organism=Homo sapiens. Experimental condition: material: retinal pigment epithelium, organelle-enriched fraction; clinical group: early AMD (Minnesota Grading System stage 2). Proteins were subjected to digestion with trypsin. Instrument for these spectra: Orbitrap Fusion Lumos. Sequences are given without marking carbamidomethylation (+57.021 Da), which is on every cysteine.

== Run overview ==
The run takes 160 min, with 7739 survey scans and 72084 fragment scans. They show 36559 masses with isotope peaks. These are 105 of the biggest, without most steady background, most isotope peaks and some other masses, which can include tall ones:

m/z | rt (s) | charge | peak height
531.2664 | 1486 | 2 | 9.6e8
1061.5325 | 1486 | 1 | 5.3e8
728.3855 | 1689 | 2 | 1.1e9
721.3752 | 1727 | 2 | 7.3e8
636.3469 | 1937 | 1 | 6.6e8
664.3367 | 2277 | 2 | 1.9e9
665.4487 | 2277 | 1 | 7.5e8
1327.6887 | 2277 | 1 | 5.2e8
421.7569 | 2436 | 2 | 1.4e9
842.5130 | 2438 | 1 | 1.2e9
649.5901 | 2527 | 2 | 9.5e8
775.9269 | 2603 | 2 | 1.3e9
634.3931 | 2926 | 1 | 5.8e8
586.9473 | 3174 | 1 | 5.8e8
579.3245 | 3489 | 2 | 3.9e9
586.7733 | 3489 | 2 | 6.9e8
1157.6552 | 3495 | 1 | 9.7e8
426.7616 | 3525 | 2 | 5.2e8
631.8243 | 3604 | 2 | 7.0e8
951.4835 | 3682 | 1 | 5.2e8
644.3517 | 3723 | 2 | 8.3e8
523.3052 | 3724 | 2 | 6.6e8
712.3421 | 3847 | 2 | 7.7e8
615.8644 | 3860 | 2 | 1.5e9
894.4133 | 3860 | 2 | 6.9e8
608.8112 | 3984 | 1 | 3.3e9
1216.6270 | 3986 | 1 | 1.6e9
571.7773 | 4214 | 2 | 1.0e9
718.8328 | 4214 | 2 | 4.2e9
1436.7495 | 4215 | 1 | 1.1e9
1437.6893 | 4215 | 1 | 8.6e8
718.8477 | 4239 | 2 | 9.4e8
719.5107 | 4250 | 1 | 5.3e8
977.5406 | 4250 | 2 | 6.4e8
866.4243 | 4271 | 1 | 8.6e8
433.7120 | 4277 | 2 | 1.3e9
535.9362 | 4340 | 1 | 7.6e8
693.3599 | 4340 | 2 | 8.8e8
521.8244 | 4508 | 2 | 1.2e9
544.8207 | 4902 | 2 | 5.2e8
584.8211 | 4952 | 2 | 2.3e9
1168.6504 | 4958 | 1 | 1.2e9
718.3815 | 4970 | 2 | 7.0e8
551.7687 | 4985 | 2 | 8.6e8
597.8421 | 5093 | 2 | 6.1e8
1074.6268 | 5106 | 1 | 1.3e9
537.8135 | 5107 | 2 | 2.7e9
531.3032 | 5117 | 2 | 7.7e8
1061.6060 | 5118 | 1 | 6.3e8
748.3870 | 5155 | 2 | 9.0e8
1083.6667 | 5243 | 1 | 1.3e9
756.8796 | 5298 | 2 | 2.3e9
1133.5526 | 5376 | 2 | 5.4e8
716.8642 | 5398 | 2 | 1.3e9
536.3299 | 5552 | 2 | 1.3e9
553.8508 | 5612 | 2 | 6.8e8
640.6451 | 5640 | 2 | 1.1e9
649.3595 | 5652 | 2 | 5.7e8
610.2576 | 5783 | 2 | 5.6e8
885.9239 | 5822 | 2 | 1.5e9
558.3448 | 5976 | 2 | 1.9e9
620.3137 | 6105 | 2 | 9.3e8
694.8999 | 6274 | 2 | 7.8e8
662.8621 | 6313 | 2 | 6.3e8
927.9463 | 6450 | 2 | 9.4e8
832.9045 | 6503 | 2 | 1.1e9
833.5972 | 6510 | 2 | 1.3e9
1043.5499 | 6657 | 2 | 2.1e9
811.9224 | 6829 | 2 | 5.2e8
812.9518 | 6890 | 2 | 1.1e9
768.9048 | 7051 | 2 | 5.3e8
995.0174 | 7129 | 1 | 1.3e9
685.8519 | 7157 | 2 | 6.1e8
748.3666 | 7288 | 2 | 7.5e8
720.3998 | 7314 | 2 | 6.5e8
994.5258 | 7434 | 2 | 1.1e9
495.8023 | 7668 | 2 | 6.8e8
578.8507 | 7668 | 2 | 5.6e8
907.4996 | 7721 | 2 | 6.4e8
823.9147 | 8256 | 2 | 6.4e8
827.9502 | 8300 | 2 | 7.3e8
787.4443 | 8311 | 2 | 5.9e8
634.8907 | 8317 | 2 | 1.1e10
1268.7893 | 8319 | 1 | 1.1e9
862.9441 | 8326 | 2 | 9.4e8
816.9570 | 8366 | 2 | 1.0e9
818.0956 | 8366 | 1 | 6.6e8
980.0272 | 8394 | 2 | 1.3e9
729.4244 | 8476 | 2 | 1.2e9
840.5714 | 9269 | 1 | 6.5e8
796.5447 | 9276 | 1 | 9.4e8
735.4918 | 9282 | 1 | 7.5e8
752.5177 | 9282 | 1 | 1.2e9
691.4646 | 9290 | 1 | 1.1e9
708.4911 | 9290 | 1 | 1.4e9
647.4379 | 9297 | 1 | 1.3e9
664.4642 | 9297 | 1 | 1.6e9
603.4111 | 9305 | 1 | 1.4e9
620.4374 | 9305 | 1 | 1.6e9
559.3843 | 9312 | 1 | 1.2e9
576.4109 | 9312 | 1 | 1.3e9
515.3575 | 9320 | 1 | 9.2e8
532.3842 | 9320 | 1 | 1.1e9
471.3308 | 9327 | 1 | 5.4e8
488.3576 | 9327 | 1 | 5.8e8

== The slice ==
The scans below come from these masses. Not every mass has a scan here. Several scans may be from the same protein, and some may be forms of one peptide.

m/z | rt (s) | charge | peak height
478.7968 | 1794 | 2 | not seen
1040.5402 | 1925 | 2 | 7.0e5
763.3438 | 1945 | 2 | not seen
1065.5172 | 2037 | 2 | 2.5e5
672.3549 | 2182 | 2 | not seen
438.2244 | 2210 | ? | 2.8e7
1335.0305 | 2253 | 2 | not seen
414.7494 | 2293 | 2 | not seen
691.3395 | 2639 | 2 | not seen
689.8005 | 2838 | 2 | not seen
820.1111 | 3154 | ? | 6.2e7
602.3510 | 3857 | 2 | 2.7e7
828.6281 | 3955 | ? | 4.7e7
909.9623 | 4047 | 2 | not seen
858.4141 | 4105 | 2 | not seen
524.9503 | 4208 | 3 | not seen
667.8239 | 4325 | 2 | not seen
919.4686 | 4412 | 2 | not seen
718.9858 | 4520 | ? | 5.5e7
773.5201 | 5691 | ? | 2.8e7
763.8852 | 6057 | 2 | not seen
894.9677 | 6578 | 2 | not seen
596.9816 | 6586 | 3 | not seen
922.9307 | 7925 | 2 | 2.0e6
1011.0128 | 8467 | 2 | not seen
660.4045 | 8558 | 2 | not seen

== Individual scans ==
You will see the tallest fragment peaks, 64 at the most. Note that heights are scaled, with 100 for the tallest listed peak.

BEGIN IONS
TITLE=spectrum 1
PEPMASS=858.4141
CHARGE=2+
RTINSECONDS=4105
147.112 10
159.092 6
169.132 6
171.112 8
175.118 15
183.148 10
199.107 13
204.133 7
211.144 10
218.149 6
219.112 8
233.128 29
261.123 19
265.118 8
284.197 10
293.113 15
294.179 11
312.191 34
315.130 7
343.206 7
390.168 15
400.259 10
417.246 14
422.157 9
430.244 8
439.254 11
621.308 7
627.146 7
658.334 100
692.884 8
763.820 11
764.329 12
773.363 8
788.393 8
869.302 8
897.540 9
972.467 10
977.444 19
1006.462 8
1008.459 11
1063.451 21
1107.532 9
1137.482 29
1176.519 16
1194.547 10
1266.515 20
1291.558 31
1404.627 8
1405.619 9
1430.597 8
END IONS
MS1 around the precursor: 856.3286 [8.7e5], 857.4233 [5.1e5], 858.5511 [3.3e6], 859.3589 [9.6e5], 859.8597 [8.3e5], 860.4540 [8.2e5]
Best hit: TPLIDLCDGQADQAAK - 0.99
From: Constitutive coactivator of PPAR-gamma-like protein 1 (FAM120A, Q9NZB2)
Labelled peaks: y1 = 147.112, y2 = 218.149, y4 = 417.246, y8 = 788.393, y10 = 1063.451, y11 = 1176.519, y12 = 1291.558, y13 = 1404.627, b2 = 199.107, b3 = 312.191, b3-H2O = 294.179, a2 = 171.112, a3 = 284.197, internal QAD = 315.130, internal PLID = 439.254, y13 isotope = 1405.619
Apparently also in the isolation window: STPYECGFDPMSPAR (2+), giving y1 = 175.118, y3 = 343.206, y6 = 658.334, y7 = 773.363, y9 = 977.444, y10 = 1137.482, y11 = 1266.515

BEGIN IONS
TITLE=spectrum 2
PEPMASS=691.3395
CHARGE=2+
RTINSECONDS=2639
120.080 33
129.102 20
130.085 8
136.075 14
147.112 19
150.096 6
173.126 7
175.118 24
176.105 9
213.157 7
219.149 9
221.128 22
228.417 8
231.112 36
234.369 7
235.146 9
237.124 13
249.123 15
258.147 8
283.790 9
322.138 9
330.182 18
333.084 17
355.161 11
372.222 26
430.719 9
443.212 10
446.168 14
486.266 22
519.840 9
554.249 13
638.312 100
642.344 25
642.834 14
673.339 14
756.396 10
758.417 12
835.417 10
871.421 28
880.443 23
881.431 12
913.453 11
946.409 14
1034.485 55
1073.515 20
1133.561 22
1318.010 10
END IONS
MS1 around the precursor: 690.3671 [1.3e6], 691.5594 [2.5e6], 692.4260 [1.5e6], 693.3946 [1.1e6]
Best hit: FTVYDNGVNPQK - 0.99
From: Tubby protein homolog (TUB, P50607)
Labelled peaks: y1 = 147.112, y3 = 372.222, y4 = 486.266, y7 = 756.396, y8 = 871.421, y9 = 1034.485, y10 = 1133.561, b2 = 249.123, y1-H2O = 129.102, y1-NH3 = 130.085, y2-NH3 = 258.147, b2-H2O = 231.112, b3-H2O = 330.182, a2 = 221.128, immonium F = 120.080, immonium Y = 136.075

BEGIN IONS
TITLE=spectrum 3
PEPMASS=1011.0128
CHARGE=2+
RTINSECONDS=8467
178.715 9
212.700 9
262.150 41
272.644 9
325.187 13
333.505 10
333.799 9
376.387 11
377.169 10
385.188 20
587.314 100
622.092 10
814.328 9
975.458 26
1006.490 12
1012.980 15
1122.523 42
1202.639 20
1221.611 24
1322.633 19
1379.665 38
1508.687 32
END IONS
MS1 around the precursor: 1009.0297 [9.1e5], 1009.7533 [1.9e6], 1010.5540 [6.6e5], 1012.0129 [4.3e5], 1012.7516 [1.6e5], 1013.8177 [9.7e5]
Best hit: no confident match

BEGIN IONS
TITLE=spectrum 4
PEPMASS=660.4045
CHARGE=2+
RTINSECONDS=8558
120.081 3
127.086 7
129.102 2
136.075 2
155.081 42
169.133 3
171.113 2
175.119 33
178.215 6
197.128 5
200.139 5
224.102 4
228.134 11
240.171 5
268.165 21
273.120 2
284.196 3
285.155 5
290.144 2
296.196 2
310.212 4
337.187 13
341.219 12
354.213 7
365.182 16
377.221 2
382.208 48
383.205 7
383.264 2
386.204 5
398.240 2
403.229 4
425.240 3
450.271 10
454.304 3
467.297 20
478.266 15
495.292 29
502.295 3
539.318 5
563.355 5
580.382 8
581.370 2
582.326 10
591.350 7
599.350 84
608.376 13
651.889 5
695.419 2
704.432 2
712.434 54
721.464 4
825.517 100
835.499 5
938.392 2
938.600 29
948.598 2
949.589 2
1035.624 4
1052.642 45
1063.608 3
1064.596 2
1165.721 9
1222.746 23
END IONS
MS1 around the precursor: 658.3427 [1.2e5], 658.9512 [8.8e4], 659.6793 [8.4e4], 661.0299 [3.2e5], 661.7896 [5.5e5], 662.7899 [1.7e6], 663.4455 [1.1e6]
Best hit: PGLNILIPVLDR - 0.99
From: Stomatin-like protein 2, mitochondrial (STOML2, Q9UJZ1)
Labelled peaks: y1 = 175.119, y2 = 290.144, y3 = 403.229, y4 = 502.295, y5 = 599.350, y6 = 712.434, y7 = 825.517, y8 = 938.600, y9 = 1052.642, y10 = 1165.721, y11 = 1222.746, b2 = 155.081, b3 = 268.165, b4 = 382.208, b5 = 495.292, b6 = 608.376, b7 = 721.464, y2-NH3 = 273.120, y3-NH3 = 386.204, y5-NH3 = 582.326, y9-NH3 = 1035.624, b4-NH3 = 365.182, b5-NH3 = 478.266, b6-NH3 = 591.350, b7-NH3 = 704.432, a2 = 127.086, a3 = 240.171, a4 = 354.213, a5 = 467.297, a6 = 580.382, precursor-NH3²⁺ = 651.889, internal PV-CO = 169.133, internal GL = 171.113, internal PV = 197.128, internal LN-CO = 200.139, internal LN = 228.134, internal GLN = 285.155, internal IPV = 310.212, internal LNI = 341.219, internal GLNI = 398.240, internal PVLD = 425.240, internal LNIL = 454.304

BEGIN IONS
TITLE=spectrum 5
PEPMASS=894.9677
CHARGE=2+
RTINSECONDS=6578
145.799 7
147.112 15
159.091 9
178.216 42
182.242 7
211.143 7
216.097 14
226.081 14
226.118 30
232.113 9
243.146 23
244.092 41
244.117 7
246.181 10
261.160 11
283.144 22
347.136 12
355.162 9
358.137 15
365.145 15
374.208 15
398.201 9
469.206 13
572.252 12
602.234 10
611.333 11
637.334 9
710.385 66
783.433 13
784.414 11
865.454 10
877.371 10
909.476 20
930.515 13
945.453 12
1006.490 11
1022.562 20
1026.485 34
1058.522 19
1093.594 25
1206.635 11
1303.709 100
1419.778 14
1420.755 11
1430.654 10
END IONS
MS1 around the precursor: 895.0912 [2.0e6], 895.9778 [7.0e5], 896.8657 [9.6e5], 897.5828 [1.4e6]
Best hit: NENKPYLFYFNIVK - 0.99
From: Choline transporter-like protein 2 (SLC44A2, Q8IWA5)
Labelled peaks: y1 = 147.112, y2 = 246.181, y6 = 783.433, y7 = 930.515, y9 = 1206.635, y10 = 1303.709, b2 = 244.092, b3 = 358.137, b8 = 1006.490, b11 = 1430.654, b2-H2O = 226.081, b4-NH3 = 469.206, a2 = 216.097, internal PYL = 374.208, internal FYFN = 572.252

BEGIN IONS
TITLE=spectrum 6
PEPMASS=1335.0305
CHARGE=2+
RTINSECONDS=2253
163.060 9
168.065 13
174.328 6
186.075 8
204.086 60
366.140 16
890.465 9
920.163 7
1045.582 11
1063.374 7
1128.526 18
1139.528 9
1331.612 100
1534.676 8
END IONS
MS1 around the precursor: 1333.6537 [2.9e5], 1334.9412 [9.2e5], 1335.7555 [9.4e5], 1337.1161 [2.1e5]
Best hit: none found

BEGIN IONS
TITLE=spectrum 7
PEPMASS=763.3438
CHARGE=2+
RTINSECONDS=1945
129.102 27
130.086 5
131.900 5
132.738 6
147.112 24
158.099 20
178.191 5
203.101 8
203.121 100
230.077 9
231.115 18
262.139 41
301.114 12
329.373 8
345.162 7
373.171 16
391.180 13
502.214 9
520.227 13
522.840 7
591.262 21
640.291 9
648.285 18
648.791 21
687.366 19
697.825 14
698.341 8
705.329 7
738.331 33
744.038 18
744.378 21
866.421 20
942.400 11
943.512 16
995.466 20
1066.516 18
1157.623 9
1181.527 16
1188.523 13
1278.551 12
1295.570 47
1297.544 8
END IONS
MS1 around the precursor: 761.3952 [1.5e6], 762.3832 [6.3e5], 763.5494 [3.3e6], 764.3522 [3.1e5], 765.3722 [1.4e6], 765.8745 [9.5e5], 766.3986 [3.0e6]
Best hit: MVNDAEKFAEEDK - 0.99
From: Endoplasmic reticulum chaperone BiP (HSPA5, P11021)
Labelled peaks: y1 = 147.112, y2 = 262.139, y3 = 391.180, y4 = 520.227, y5 = 591.262, y6 = 738.331, y7 = 866.421, y8 = 995.466, y9 = 1066.516, y10 = 1181.527, y11 = 1295.570, y11²⁺ = 648.285, y12²⁺ = 697.825, b2 = 231.115, b3 = 345.162, y1-H2O = 129.102, y1-NH3 = 130.086, y3-H2O = 373.171, y4-H2O = 502.214, y11-NH3 = 1278.551, a2 = 203.121, internal ND = 230.077, internal NDA = 301.114, y11²⁺ isotope = 648.791

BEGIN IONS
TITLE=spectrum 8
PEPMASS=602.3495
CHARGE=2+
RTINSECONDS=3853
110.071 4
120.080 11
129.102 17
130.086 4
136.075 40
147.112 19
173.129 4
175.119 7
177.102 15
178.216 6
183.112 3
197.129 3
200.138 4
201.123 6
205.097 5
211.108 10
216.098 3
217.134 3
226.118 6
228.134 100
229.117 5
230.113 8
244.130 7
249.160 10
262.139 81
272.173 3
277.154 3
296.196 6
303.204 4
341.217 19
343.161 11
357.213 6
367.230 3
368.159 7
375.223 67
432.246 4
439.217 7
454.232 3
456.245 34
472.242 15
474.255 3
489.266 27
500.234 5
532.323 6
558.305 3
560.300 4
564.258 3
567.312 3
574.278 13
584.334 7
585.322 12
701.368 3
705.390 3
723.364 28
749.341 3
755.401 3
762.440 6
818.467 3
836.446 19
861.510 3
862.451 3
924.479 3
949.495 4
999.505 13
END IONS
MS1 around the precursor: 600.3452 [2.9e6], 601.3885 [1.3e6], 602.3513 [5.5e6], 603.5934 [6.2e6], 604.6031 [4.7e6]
Best hit: VTAAEKKTLDK - 0.95
From: E3 ubiquitin-protein ligase UBR3 (UBR3, Q6ZT12)
Labelled peaks: y1 = 147.112, y2 = 262.139, y3 = 375.223, y7 = 861.510, b2 = 201.123, b5 = 472.242, y1-H2O = 129.102, y1-NH3 = 130.086, y2-H2O = 244.130, y3-H2O = 357.213, b2-H2O = 183.112, b5-H2O = 454.232, a2 = 173.129
Apparently also in the isolation window: GFYIYQEGVK (2+), giving b2 = 205.097, y3 = 303.204, b3 = 368.159, y4 = 432.246, y5 = 560.300, y6 = 723.364, y7 = 836.446

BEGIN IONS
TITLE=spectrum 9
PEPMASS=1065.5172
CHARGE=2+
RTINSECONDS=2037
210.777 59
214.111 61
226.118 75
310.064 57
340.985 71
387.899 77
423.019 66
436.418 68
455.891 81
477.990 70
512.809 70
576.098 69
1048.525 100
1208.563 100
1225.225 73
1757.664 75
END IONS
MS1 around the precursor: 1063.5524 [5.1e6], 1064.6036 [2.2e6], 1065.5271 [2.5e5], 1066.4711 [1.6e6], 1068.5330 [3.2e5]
Best hit: not identified

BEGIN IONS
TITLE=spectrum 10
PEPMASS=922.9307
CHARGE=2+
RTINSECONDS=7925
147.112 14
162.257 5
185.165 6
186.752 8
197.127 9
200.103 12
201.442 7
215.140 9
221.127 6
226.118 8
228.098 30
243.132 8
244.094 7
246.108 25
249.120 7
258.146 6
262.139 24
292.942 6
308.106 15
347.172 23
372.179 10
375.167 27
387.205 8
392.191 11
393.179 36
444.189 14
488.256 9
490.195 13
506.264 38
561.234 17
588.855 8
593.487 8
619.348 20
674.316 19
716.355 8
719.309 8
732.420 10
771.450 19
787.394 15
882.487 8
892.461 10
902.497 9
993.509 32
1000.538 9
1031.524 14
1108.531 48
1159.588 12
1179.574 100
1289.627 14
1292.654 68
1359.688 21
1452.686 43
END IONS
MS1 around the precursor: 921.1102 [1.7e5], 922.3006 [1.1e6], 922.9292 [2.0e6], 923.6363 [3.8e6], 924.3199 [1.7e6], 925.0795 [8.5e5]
Best hit: SGTFCLADTCLLLMDK - 0.99
From: Tyrosine-protein phosphatase non-receptor type 1 (PTPN1, P18031)
Labelled peaks: y1 = 147.112, y2 = 262.139, y4 = 506.264, y5 = 619.348, y7 = 892.461, y8 = 993.509, y9 = 1108.531, y10 = 1179.574, y11 = 1292.654, b3 = 246.108, b4 = 393.179, b13 = 1452.686, y4-H2O = 488.256, b3-H2O = 228.098, b4-H2O = 375.167, b7-H2O = 719.309, internal FC = 308.106, internal CLL = 387.205, internal DTCL = 490.195

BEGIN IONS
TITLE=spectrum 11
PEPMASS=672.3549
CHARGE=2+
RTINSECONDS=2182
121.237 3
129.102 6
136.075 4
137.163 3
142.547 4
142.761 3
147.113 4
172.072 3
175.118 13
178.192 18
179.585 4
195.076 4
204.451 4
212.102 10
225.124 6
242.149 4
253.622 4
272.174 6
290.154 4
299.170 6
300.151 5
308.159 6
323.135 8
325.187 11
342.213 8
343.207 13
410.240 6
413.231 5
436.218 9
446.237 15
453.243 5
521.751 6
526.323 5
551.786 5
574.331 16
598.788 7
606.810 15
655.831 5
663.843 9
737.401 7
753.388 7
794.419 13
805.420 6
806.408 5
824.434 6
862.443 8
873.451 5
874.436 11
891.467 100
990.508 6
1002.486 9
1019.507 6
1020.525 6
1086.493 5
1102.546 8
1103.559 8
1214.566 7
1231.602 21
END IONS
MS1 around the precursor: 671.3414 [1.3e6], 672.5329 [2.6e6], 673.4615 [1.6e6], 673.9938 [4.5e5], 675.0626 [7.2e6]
Best hit: GALGPGGPLGHPGEK - 0.45; or GALGPGPGLGHPGEK - 0.45
These differ by one swap of neighbours.
From: Collagen alpha-4(IV) chain (COL4A4, P53420), if the peptide is right
Labelled peaks (top candidate): y1 = 147.113, y7 = 737.401, y9 = 891.467, y9²⁺ = 446.237, y12 = 1102.546, y12²⁺ = 551.786, b3 = 242.149, b4 = 299.170, b6 = 453.243, y1-H2O = 129.102, y9-H2O = 873.451, y9-NH3 = 874.436, precursor-NH3²⁺ = 663.843, internal GPG = 212.102, internal LGPG = 325.187, y12 isotope = 1103.559

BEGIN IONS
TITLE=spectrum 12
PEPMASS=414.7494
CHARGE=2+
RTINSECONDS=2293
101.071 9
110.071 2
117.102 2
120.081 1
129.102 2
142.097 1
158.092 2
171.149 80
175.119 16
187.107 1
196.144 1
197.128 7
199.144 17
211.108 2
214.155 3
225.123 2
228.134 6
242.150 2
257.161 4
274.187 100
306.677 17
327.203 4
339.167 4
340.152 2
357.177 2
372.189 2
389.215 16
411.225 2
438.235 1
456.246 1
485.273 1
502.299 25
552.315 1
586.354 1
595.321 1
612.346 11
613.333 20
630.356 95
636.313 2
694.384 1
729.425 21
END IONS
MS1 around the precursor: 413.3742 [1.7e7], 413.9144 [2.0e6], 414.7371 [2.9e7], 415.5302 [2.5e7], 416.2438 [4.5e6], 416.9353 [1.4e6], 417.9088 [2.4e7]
Best hit: VVQLDVR - 0.99
From: Apoptosis-inducing factor 1, mitochondrial (AIFM1, O95831)
Labelled peaks: y1 = 175.119, y2 = 274.187, y3 = 389.215, y4 = 502.299, y5 = 630.356, y6 = 729.425, b2 = 199.144, b3 = 327.203, y1-NH3 = 158.092, y2-NH3 = 257.161, y3-NH3 = 372.189, y4-NH3 = 485.273, y5-H2O = 612.346, y5-NH3 = 613.333, y5-H2O²⁺ = 306.677, a2 = 171.149, internal QL-CO = 214.155, internal VQ = 228.134, internal QL = 242.150, internal QLD = 357.177, internal VQLD = 456.246, immonium Q = 101.071

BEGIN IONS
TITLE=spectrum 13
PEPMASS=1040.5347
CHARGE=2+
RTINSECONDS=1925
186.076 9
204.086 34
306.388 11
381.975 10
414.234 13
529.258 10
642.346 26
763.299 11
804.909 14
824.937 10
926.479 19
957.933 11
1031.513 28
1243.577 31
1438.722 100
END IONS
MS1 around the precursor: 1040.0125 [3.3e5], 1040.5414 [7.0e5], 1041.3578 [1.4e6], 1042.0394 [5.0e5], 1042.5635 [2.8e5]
Best hit: LDKDGIPVSSEAERHELGK - 0.60; or another sequence or form - 0.40
From: Endoplasmic reticulum-Golgi intermediate compartment protein 3 (ERGIC3, Q9Y282), if the peptide is right
Labelled peaks: y13 = 1438.722, y15²⁺ = 804.909, y17²⁺ = 926.479, b5 = 529.258, b6 = 642.346, precursor-H2O²⁺ = 1031.513, internal KDGI = 414.234

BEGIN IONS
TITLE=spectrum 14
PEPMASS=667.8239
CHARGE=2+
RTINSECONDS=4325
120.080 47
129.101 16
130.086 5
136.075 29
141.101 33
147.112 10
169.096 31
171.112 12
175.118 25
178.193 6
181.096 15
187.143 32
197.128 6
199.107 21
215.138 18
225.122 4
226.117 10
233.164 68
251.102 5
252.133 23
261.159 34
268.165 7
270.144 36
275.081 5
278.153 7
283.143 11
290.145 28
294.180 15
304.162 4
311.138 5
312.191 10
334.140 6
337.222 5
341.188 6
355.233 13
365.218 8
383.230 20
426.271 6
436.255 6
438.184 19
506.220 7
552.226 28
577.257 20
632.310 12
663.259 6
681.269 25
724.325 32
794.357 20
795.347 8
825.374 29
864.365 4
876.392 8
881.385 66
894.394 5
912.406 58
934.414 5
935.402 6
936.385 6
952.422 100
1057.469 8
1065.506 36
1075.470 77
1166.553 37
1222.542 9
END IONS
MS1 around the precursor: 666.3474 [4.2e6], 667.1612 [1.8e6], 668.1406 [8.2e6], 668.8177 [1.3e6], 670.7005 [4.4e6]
Best hit: APTLASLENCMK - 0.99
From: Translocation protein SEC63 homolog (SEC63, Q9UGP8)
Labelled peaks: y1 = 147.112, y2 = 278.153, y3 = 438.184, y4 = 552.226, y5 = 681.269, y6 = 794.357, y7 = 881.385, y8 = 952.422, y9 = 1065.506, y10 = 1166.553, y11²⁺ = 632.310, b2 = 169.096, b3 = 270.144, b4 = 383.230, y1-H2O = 129.101, y1-NH3 = 130.086, y5-H2O = 663.259, y7-NH3 = 864.365, y8-H2O = 934.414, y8-NH3 = 935.402, b3-H2O = 252.133, b4-H2O = 365.218, b5-H2O = 436.255, a2 = 141.101, a4 = 355.233, internal PT-CO = 171.112, internal PT-H2O = 181.096, internal TL-CO = 187.143, internal TL-H2O = 197.128, internal PT = 199.107, internal TL = 215.138, internal NC = 275.081, internal PTL-H2O = 294.180, internal PTL = 312.191
Apparently also in the isolation window: LFYSTFATDDR (2+), giving y1 = 175.118, b2 = 261.159, y2 = 290.145, y4 = 506.220, y5 = 577.257, y6 = 724.325, y7 = 825.374, y8 = 912.406, y9 = 1075.470, y10 = 1222.542

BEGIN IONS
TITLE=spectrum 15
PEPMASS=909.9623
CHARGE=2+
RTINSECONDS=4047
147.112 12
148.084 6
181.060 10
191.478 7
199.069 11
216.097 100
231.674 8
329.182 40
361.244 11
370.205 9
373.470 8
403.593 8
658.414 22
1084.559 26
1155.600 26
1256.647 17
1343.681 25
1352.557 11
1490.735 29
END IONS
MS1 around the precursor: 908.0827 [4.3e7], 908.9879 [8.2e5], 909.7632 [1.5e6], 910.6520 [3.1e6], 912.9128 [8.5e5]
Best hit: SQIFSTASD(-h2o)NQPTVTIK - 0.50; or SQIFSTAS(-h2o)DNQPTVTIK - 0.35
The site of the modification is ambiguous.
From: Endoplasmic reticulum chaperone BiP (HSPA5, P11021)
Labelled peaks (top candidate): y1 = 147.112, y3 = 361.244, y6 = 658.414, y10 = 1084.559, y11 = 1155.600, y12 = 1256.647, y13 = 1343.681, y14 = 1490.735, b2 = 216.097, b3 = 329.182, b2-NH3 = 199.069

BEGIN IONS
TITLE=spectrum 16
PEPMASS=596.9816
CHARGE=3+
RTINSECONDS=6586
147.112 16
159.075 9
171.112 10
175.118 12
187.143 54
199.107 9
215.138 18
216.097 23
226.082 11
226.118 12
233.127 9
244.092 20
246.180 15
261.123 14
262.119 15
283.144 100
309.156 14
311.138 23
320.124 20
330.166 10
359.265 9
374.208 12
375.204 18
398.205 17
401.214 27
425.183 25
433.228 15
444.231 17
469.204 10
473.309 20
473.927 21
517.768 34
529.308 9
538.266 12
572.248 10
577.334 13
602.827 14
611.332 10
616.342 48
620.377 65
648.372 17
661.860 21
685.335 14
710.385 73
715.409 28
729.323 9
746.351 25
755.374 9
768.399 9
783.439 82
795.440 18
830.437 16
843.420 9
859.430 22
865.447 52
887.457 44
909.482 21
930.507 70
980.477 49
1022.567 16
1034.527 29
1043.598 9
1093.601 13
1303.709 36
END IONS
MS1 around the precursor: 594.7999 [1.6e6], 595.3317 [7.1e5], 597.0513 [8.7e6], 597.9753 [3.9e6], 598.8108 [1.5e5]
Same neutral mass as scan 5, in a different charge state and at about the same time. Recurring here: that scan's b2, y1, y2, y6, y7 and y10.
Best hit: NENKPYLFYFNIVK - 0.99
From: Choline transporter-like protein 2 (SLC44A2, Q8IWA5)
Labelled peaks: y1 = 147.112, y2 = 246.180, y3 = 359.265, y4 = 473.309, y5 = 620.377, y6 = 783.439, y7 = 930.507, y8 = 1043.598, y10 = 1303.709, b2 = 244.092, b6 = 746.351, b7 = 859.430, b2-H2O = 226.082, b4-NH3 = 469.204, b5-H2O²⁺ = 283.144, b6-NH3 = 729.323, a2 = 216.097, internal PYL = 374.208, internal FNI = 375.204, internal YFN = 425.183, internal YFNI = 538.266, internal FYFN = 572.248

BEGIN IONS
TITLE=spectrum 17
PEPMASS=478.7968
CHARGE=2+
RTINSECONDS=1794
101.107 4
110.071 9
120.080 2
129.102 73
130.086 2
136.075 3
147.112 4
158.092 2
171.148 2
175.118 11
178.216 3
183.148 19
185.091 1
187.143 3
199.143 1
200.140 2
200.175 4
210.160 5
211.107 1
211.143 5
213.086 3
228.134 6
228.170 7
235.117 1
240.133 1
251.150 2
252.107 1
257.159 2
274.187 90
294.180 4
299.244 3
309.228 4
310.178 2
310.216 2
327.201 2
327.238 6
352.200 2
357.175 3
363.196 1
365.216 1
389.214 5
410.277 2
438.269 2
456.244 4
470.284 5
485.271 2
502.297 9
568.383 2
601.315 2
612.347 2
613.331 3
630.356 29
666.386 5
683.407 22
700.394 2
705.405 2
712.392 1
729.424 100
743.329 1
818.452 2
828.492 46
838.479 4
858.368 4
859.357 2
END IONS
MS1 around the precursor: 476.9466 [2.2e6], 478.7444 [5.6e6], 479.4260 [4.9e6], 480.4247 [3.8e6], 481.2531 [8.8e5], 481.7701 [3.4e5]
Against scan 12, this peptide measures about 128.09 Da heavier. The peaks in common include scan 12's y1, y2, y3, y4, y5 and y6. Moved by the same mass: scan 12's b2 to 327.238 (b3 here).
Best hit: KVVQLDVR - 0.99
From: Apoptosis-inducing factor 1, mitochondrial (AIFM1, O95831)
Labelled peaks: y1 = 175.118, y2 = 274.187, y3 = 389.214, y4 = 502.297, y5 = 630.356, y6 = 729.424, y6²⁺ = 365.216, y7 = 828.492, b2 = 228.170, b3 = 327.238, b5 = 568.383, b6 = 683.407, y1-NH3 = 158.092, y2-NH3 = 257.159, y4-NH3 = 485.271, y5-H2O = 612.347, y5-NH3 = 613.331, y6-NH3 = 712.392, b2-H2O = 210.160, b2-NH3 = 211.143, b3-H2O = 309.228, b3-NH3 = 310.216, b4-NH3 = 438.269, b6-NH3 = 666.386, a1 = 101.107, a2 = 200.175, a3 = 299.244, precursor-NH3²⁺ = 470.284, internal VV-CO = 171.148, internal VV = 199.143, internal VQ-CO = 200.140, internal VQ = 228.134, internal VVQ = 327.201, internal QLD = 357.175, internal VQLD = 456.244

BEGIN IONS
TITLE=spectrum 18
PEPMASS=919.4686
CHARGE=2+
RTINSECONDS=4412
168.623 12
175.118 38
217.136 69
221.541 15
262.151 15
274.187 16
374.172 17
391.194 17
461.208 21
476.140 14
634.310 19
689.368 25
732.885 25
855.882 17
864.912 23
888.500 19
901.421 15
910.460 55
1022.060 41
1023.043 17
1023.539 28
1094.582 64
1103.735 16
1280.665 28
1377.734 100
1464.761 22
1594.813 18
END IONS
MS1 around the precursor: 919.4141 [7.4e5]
Best hit: MLESPSVAIYIKDESR - 0.99
From: Sickle tail protein homolog (KIAA1217, Q5T5P2)
Labelled peaks: y1 = 175.118, y2 = 262.151, y3 = 391.194, y5 = 634.310, y7 = 910.460, y8 = 1023.539, y9 = 1094.582, y11 = 1280.665, y12 = 1377.734, y12²⁺ = 689.368, y13 = 1464.761, y13²⁺ = 732.885, b3 = 374.172, b4 = 461.208, a2 = 217.136

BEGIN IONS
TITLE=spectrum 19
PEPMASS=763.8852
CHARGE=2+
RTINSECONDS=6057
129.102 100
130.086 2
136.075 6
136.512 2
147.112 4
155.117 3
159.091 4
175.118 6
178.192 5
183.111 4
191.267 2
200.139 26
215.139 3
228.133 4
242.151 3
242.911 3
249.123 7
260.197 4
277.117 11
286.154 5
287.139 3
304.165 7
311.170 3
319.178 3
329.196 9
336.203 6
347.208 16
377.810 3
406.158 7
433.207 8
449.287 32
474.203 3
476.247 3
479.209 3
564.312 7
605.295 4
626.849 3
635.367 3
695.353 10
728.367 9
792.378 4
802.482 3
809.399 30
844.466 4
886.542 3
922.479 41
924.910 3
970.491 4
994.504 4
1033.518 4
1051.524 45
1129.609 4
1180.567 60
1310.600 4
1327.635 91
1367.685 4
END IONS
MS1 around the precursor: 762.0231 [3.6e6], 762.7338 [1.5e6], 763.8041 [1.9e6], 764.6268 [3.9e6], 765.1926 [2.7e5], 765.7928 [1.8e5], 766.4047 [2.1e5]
Best hit: AKFEELNMDLFR(me) - 0.50; or another sequence or form - 0.50
From: Endoplasmic reticulum chaperone BiP (HSPA5, P11021), if the peptide is right
Labelled peaks: y2 = 336.203, y3 = 449.287, y4 = 564.312, y5 = 695.353, y6 = 809.399, y7 = 922.479, y8 = 1051.524, y9 = 1180.567, y10 = 1327.635, y11²⁺ = 728.367, b2 = 200.139, b3 = 347.208, b4 = 476.247, b5 = 605.295, y2-NH3 = 319.178, y6-NH3 = 792.378, y8-H2O = 1033.518, y10-NH3 = 1310.600, b2-NH3 = 183.111, b3-H2O = 329.196, internal LN = 228.133, internal FE-CO = 249.123, internal FE = 277.117, internal FEE = 406.158, internal LNMD = 474.203

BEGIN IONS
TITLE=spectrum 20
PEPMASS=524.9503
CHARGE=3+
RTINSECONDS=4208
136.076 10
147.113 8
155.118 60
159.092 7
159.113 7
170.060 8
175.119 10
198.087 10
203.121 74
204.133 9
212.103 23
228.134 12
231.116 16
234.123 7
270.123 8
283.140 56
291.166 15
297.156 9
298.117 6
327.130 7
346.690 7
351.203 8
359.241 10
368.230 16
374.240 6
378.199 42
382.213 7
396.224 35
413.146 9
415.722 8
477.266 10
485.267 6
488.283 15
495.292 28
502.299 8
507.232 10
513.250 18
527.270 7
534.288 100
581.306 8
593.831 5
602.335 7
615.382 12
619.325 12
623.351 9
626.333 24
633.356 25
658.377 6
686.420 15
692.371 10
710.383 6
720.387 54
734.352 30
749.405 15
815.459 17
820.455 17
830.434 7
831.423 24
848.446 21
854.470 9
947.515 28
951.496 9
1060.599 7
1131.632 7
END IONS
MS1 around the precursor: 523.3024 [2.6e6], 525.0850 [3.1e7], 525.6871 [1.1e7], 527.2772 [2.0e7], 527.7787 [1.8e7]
Best hit: VMPNAIVQSVGVSSGK - 0.99
From: Apoptosis-inducing factor 1, mitochondrial (AIFM1, O95831)
Labelled peaks: y1 = 147.113, y2 = 204.133, y3 = 291.166, y4 = 378.199, y5 = 477.266, y6 = 534.288, y7 = 633.356, y8 = 720.387, y9 = 848.446, y10 = 947.515, y11 = 1060.599, y12 = 1131.632, b2 = 231.116, b5 = 513.250, b6 = 626.333, y9-H2O = 830.434, y9-NH3 = 831.423, y9-H2O²⁺ = 415.722, a2 = 203.121, internal PN = 212.103, internal VQ = 228.134, internal PNA = 283.140, internal PNAI = 396.224, internal PNAIV = 495.292, internal PNAIVQ = 623.351

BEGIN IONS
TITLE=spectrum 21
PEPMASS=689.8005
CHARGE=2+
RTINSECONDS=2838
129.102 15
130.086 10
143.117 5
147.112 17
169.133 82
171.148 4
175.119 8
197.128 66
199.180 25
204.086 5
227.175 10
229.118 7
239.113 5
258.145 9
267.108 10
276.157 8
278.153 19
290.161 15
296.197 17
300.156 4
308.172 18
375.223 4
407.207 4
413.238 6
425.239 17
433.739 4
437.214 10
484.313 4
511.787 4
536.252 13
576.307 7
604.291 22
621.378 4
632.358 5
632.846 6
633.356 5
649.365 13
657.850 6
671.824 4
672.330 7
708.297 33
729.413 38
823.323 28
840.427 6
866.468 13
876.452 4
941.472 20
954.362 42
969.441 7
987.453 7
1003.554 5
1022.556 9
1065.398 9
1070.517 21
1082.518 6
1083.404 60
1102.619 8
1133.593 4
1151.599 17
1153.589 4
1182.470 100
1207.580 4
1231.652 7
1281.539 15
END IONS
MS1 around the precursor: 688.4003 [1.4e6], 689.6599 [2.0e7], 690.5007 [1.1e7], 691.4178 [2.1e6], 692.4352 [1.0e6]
Best hit: PVVEMDGDEMTR - 0.99
From: Isocitrate dehydrogenase [NADP], mitochondrial (IDH2, P48735)
Labelled peaks: y1 = 175.119, y3 = 407.207, y4 = 536.252, y6 = 708.297, y7 = 823.323, y8 = 954.362, y9 = 1083.404, y10 = 1182.470, y11 = 1281.539, b2 = 197.128, b3 = 296.197, b4 = 425.239, y9-H2O = 1065.398, a2 = 169.133, internal VE = 229.118

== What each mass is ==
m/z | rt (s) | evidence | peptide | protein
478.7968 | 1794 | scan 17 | KVVQLDVR | AIFM1
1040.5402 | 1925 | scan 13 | LDKDGIPVSSEAERHELGK (uncertain) | ERGIC3, if the peptide is right
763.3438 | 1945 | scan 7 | MVNDAEKFAEEDK | HSPA5
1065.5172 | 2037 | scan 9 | unlabelled | -
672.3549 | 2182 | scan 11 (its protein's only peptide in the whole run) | GALGPGGPLGHPGEK (only a guess) | COL4A4, if the peptide is right (rests on one peptide)
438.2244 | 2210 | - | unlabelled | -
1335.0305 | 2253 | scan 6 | unlabelled | -
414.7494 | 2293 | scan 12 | VVQLDVR | AIFM1
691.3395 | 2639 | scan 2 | FTVYDNGVNPQK | TUB
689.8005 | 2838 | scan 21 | PVVEMDGDEMTR | IDH2
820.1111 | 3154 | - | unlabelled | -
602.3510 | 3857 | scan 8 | VTAAEKKTLDK | UBR3
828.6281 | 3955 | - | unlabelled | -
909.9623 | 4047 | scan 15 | SQIFSTASD(-h2o)NQPTVTIK (site uncertain) | HSPA5
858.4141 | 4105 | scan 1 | TPLIDLCDGQADQAAK | FAM120A
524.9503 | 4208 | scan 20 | VMPNAIVQSVGVSSGK | AIFM1
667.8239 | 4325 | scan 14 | APTLASLENCMK | SEC63
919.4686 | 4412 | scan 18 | MLESPSVAIYIKDESR | KIAA1217
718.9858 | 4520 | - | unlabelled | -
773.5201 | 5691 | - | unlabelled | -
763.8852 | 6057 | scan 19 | AKFEELNMDLFR(me) (only a guess) | HSPA5, if the peptide is right
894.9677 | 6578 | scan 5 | NENKPYLFYFNIVK | SLC44A2
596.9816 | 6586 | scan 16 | NENKPYLFYFNIVK | SLC44A2
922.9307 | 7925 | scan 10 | SGTFCLADTCLLLMDK | PTPN1
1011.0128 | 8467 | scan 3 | unlabelled | -
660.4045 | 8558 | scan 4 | PGLNILIPVLDR | STOML2

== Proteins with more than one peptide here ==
- Scans 7 and 15: 2 peptides of Endoplasmic reticulum chaperone BiP (HSPA5, P11021). These scans cover residues 448-464 and 541-553 of its 654 residues. Scan 19 may belong here too.
- Scans 12, 17 and 20: 3 peptides of Apoptosis-inducing factor 1, mitochondrial (AIFM1, O95831). These scans cover residues 232-239 and 363-378 of its 613 residues.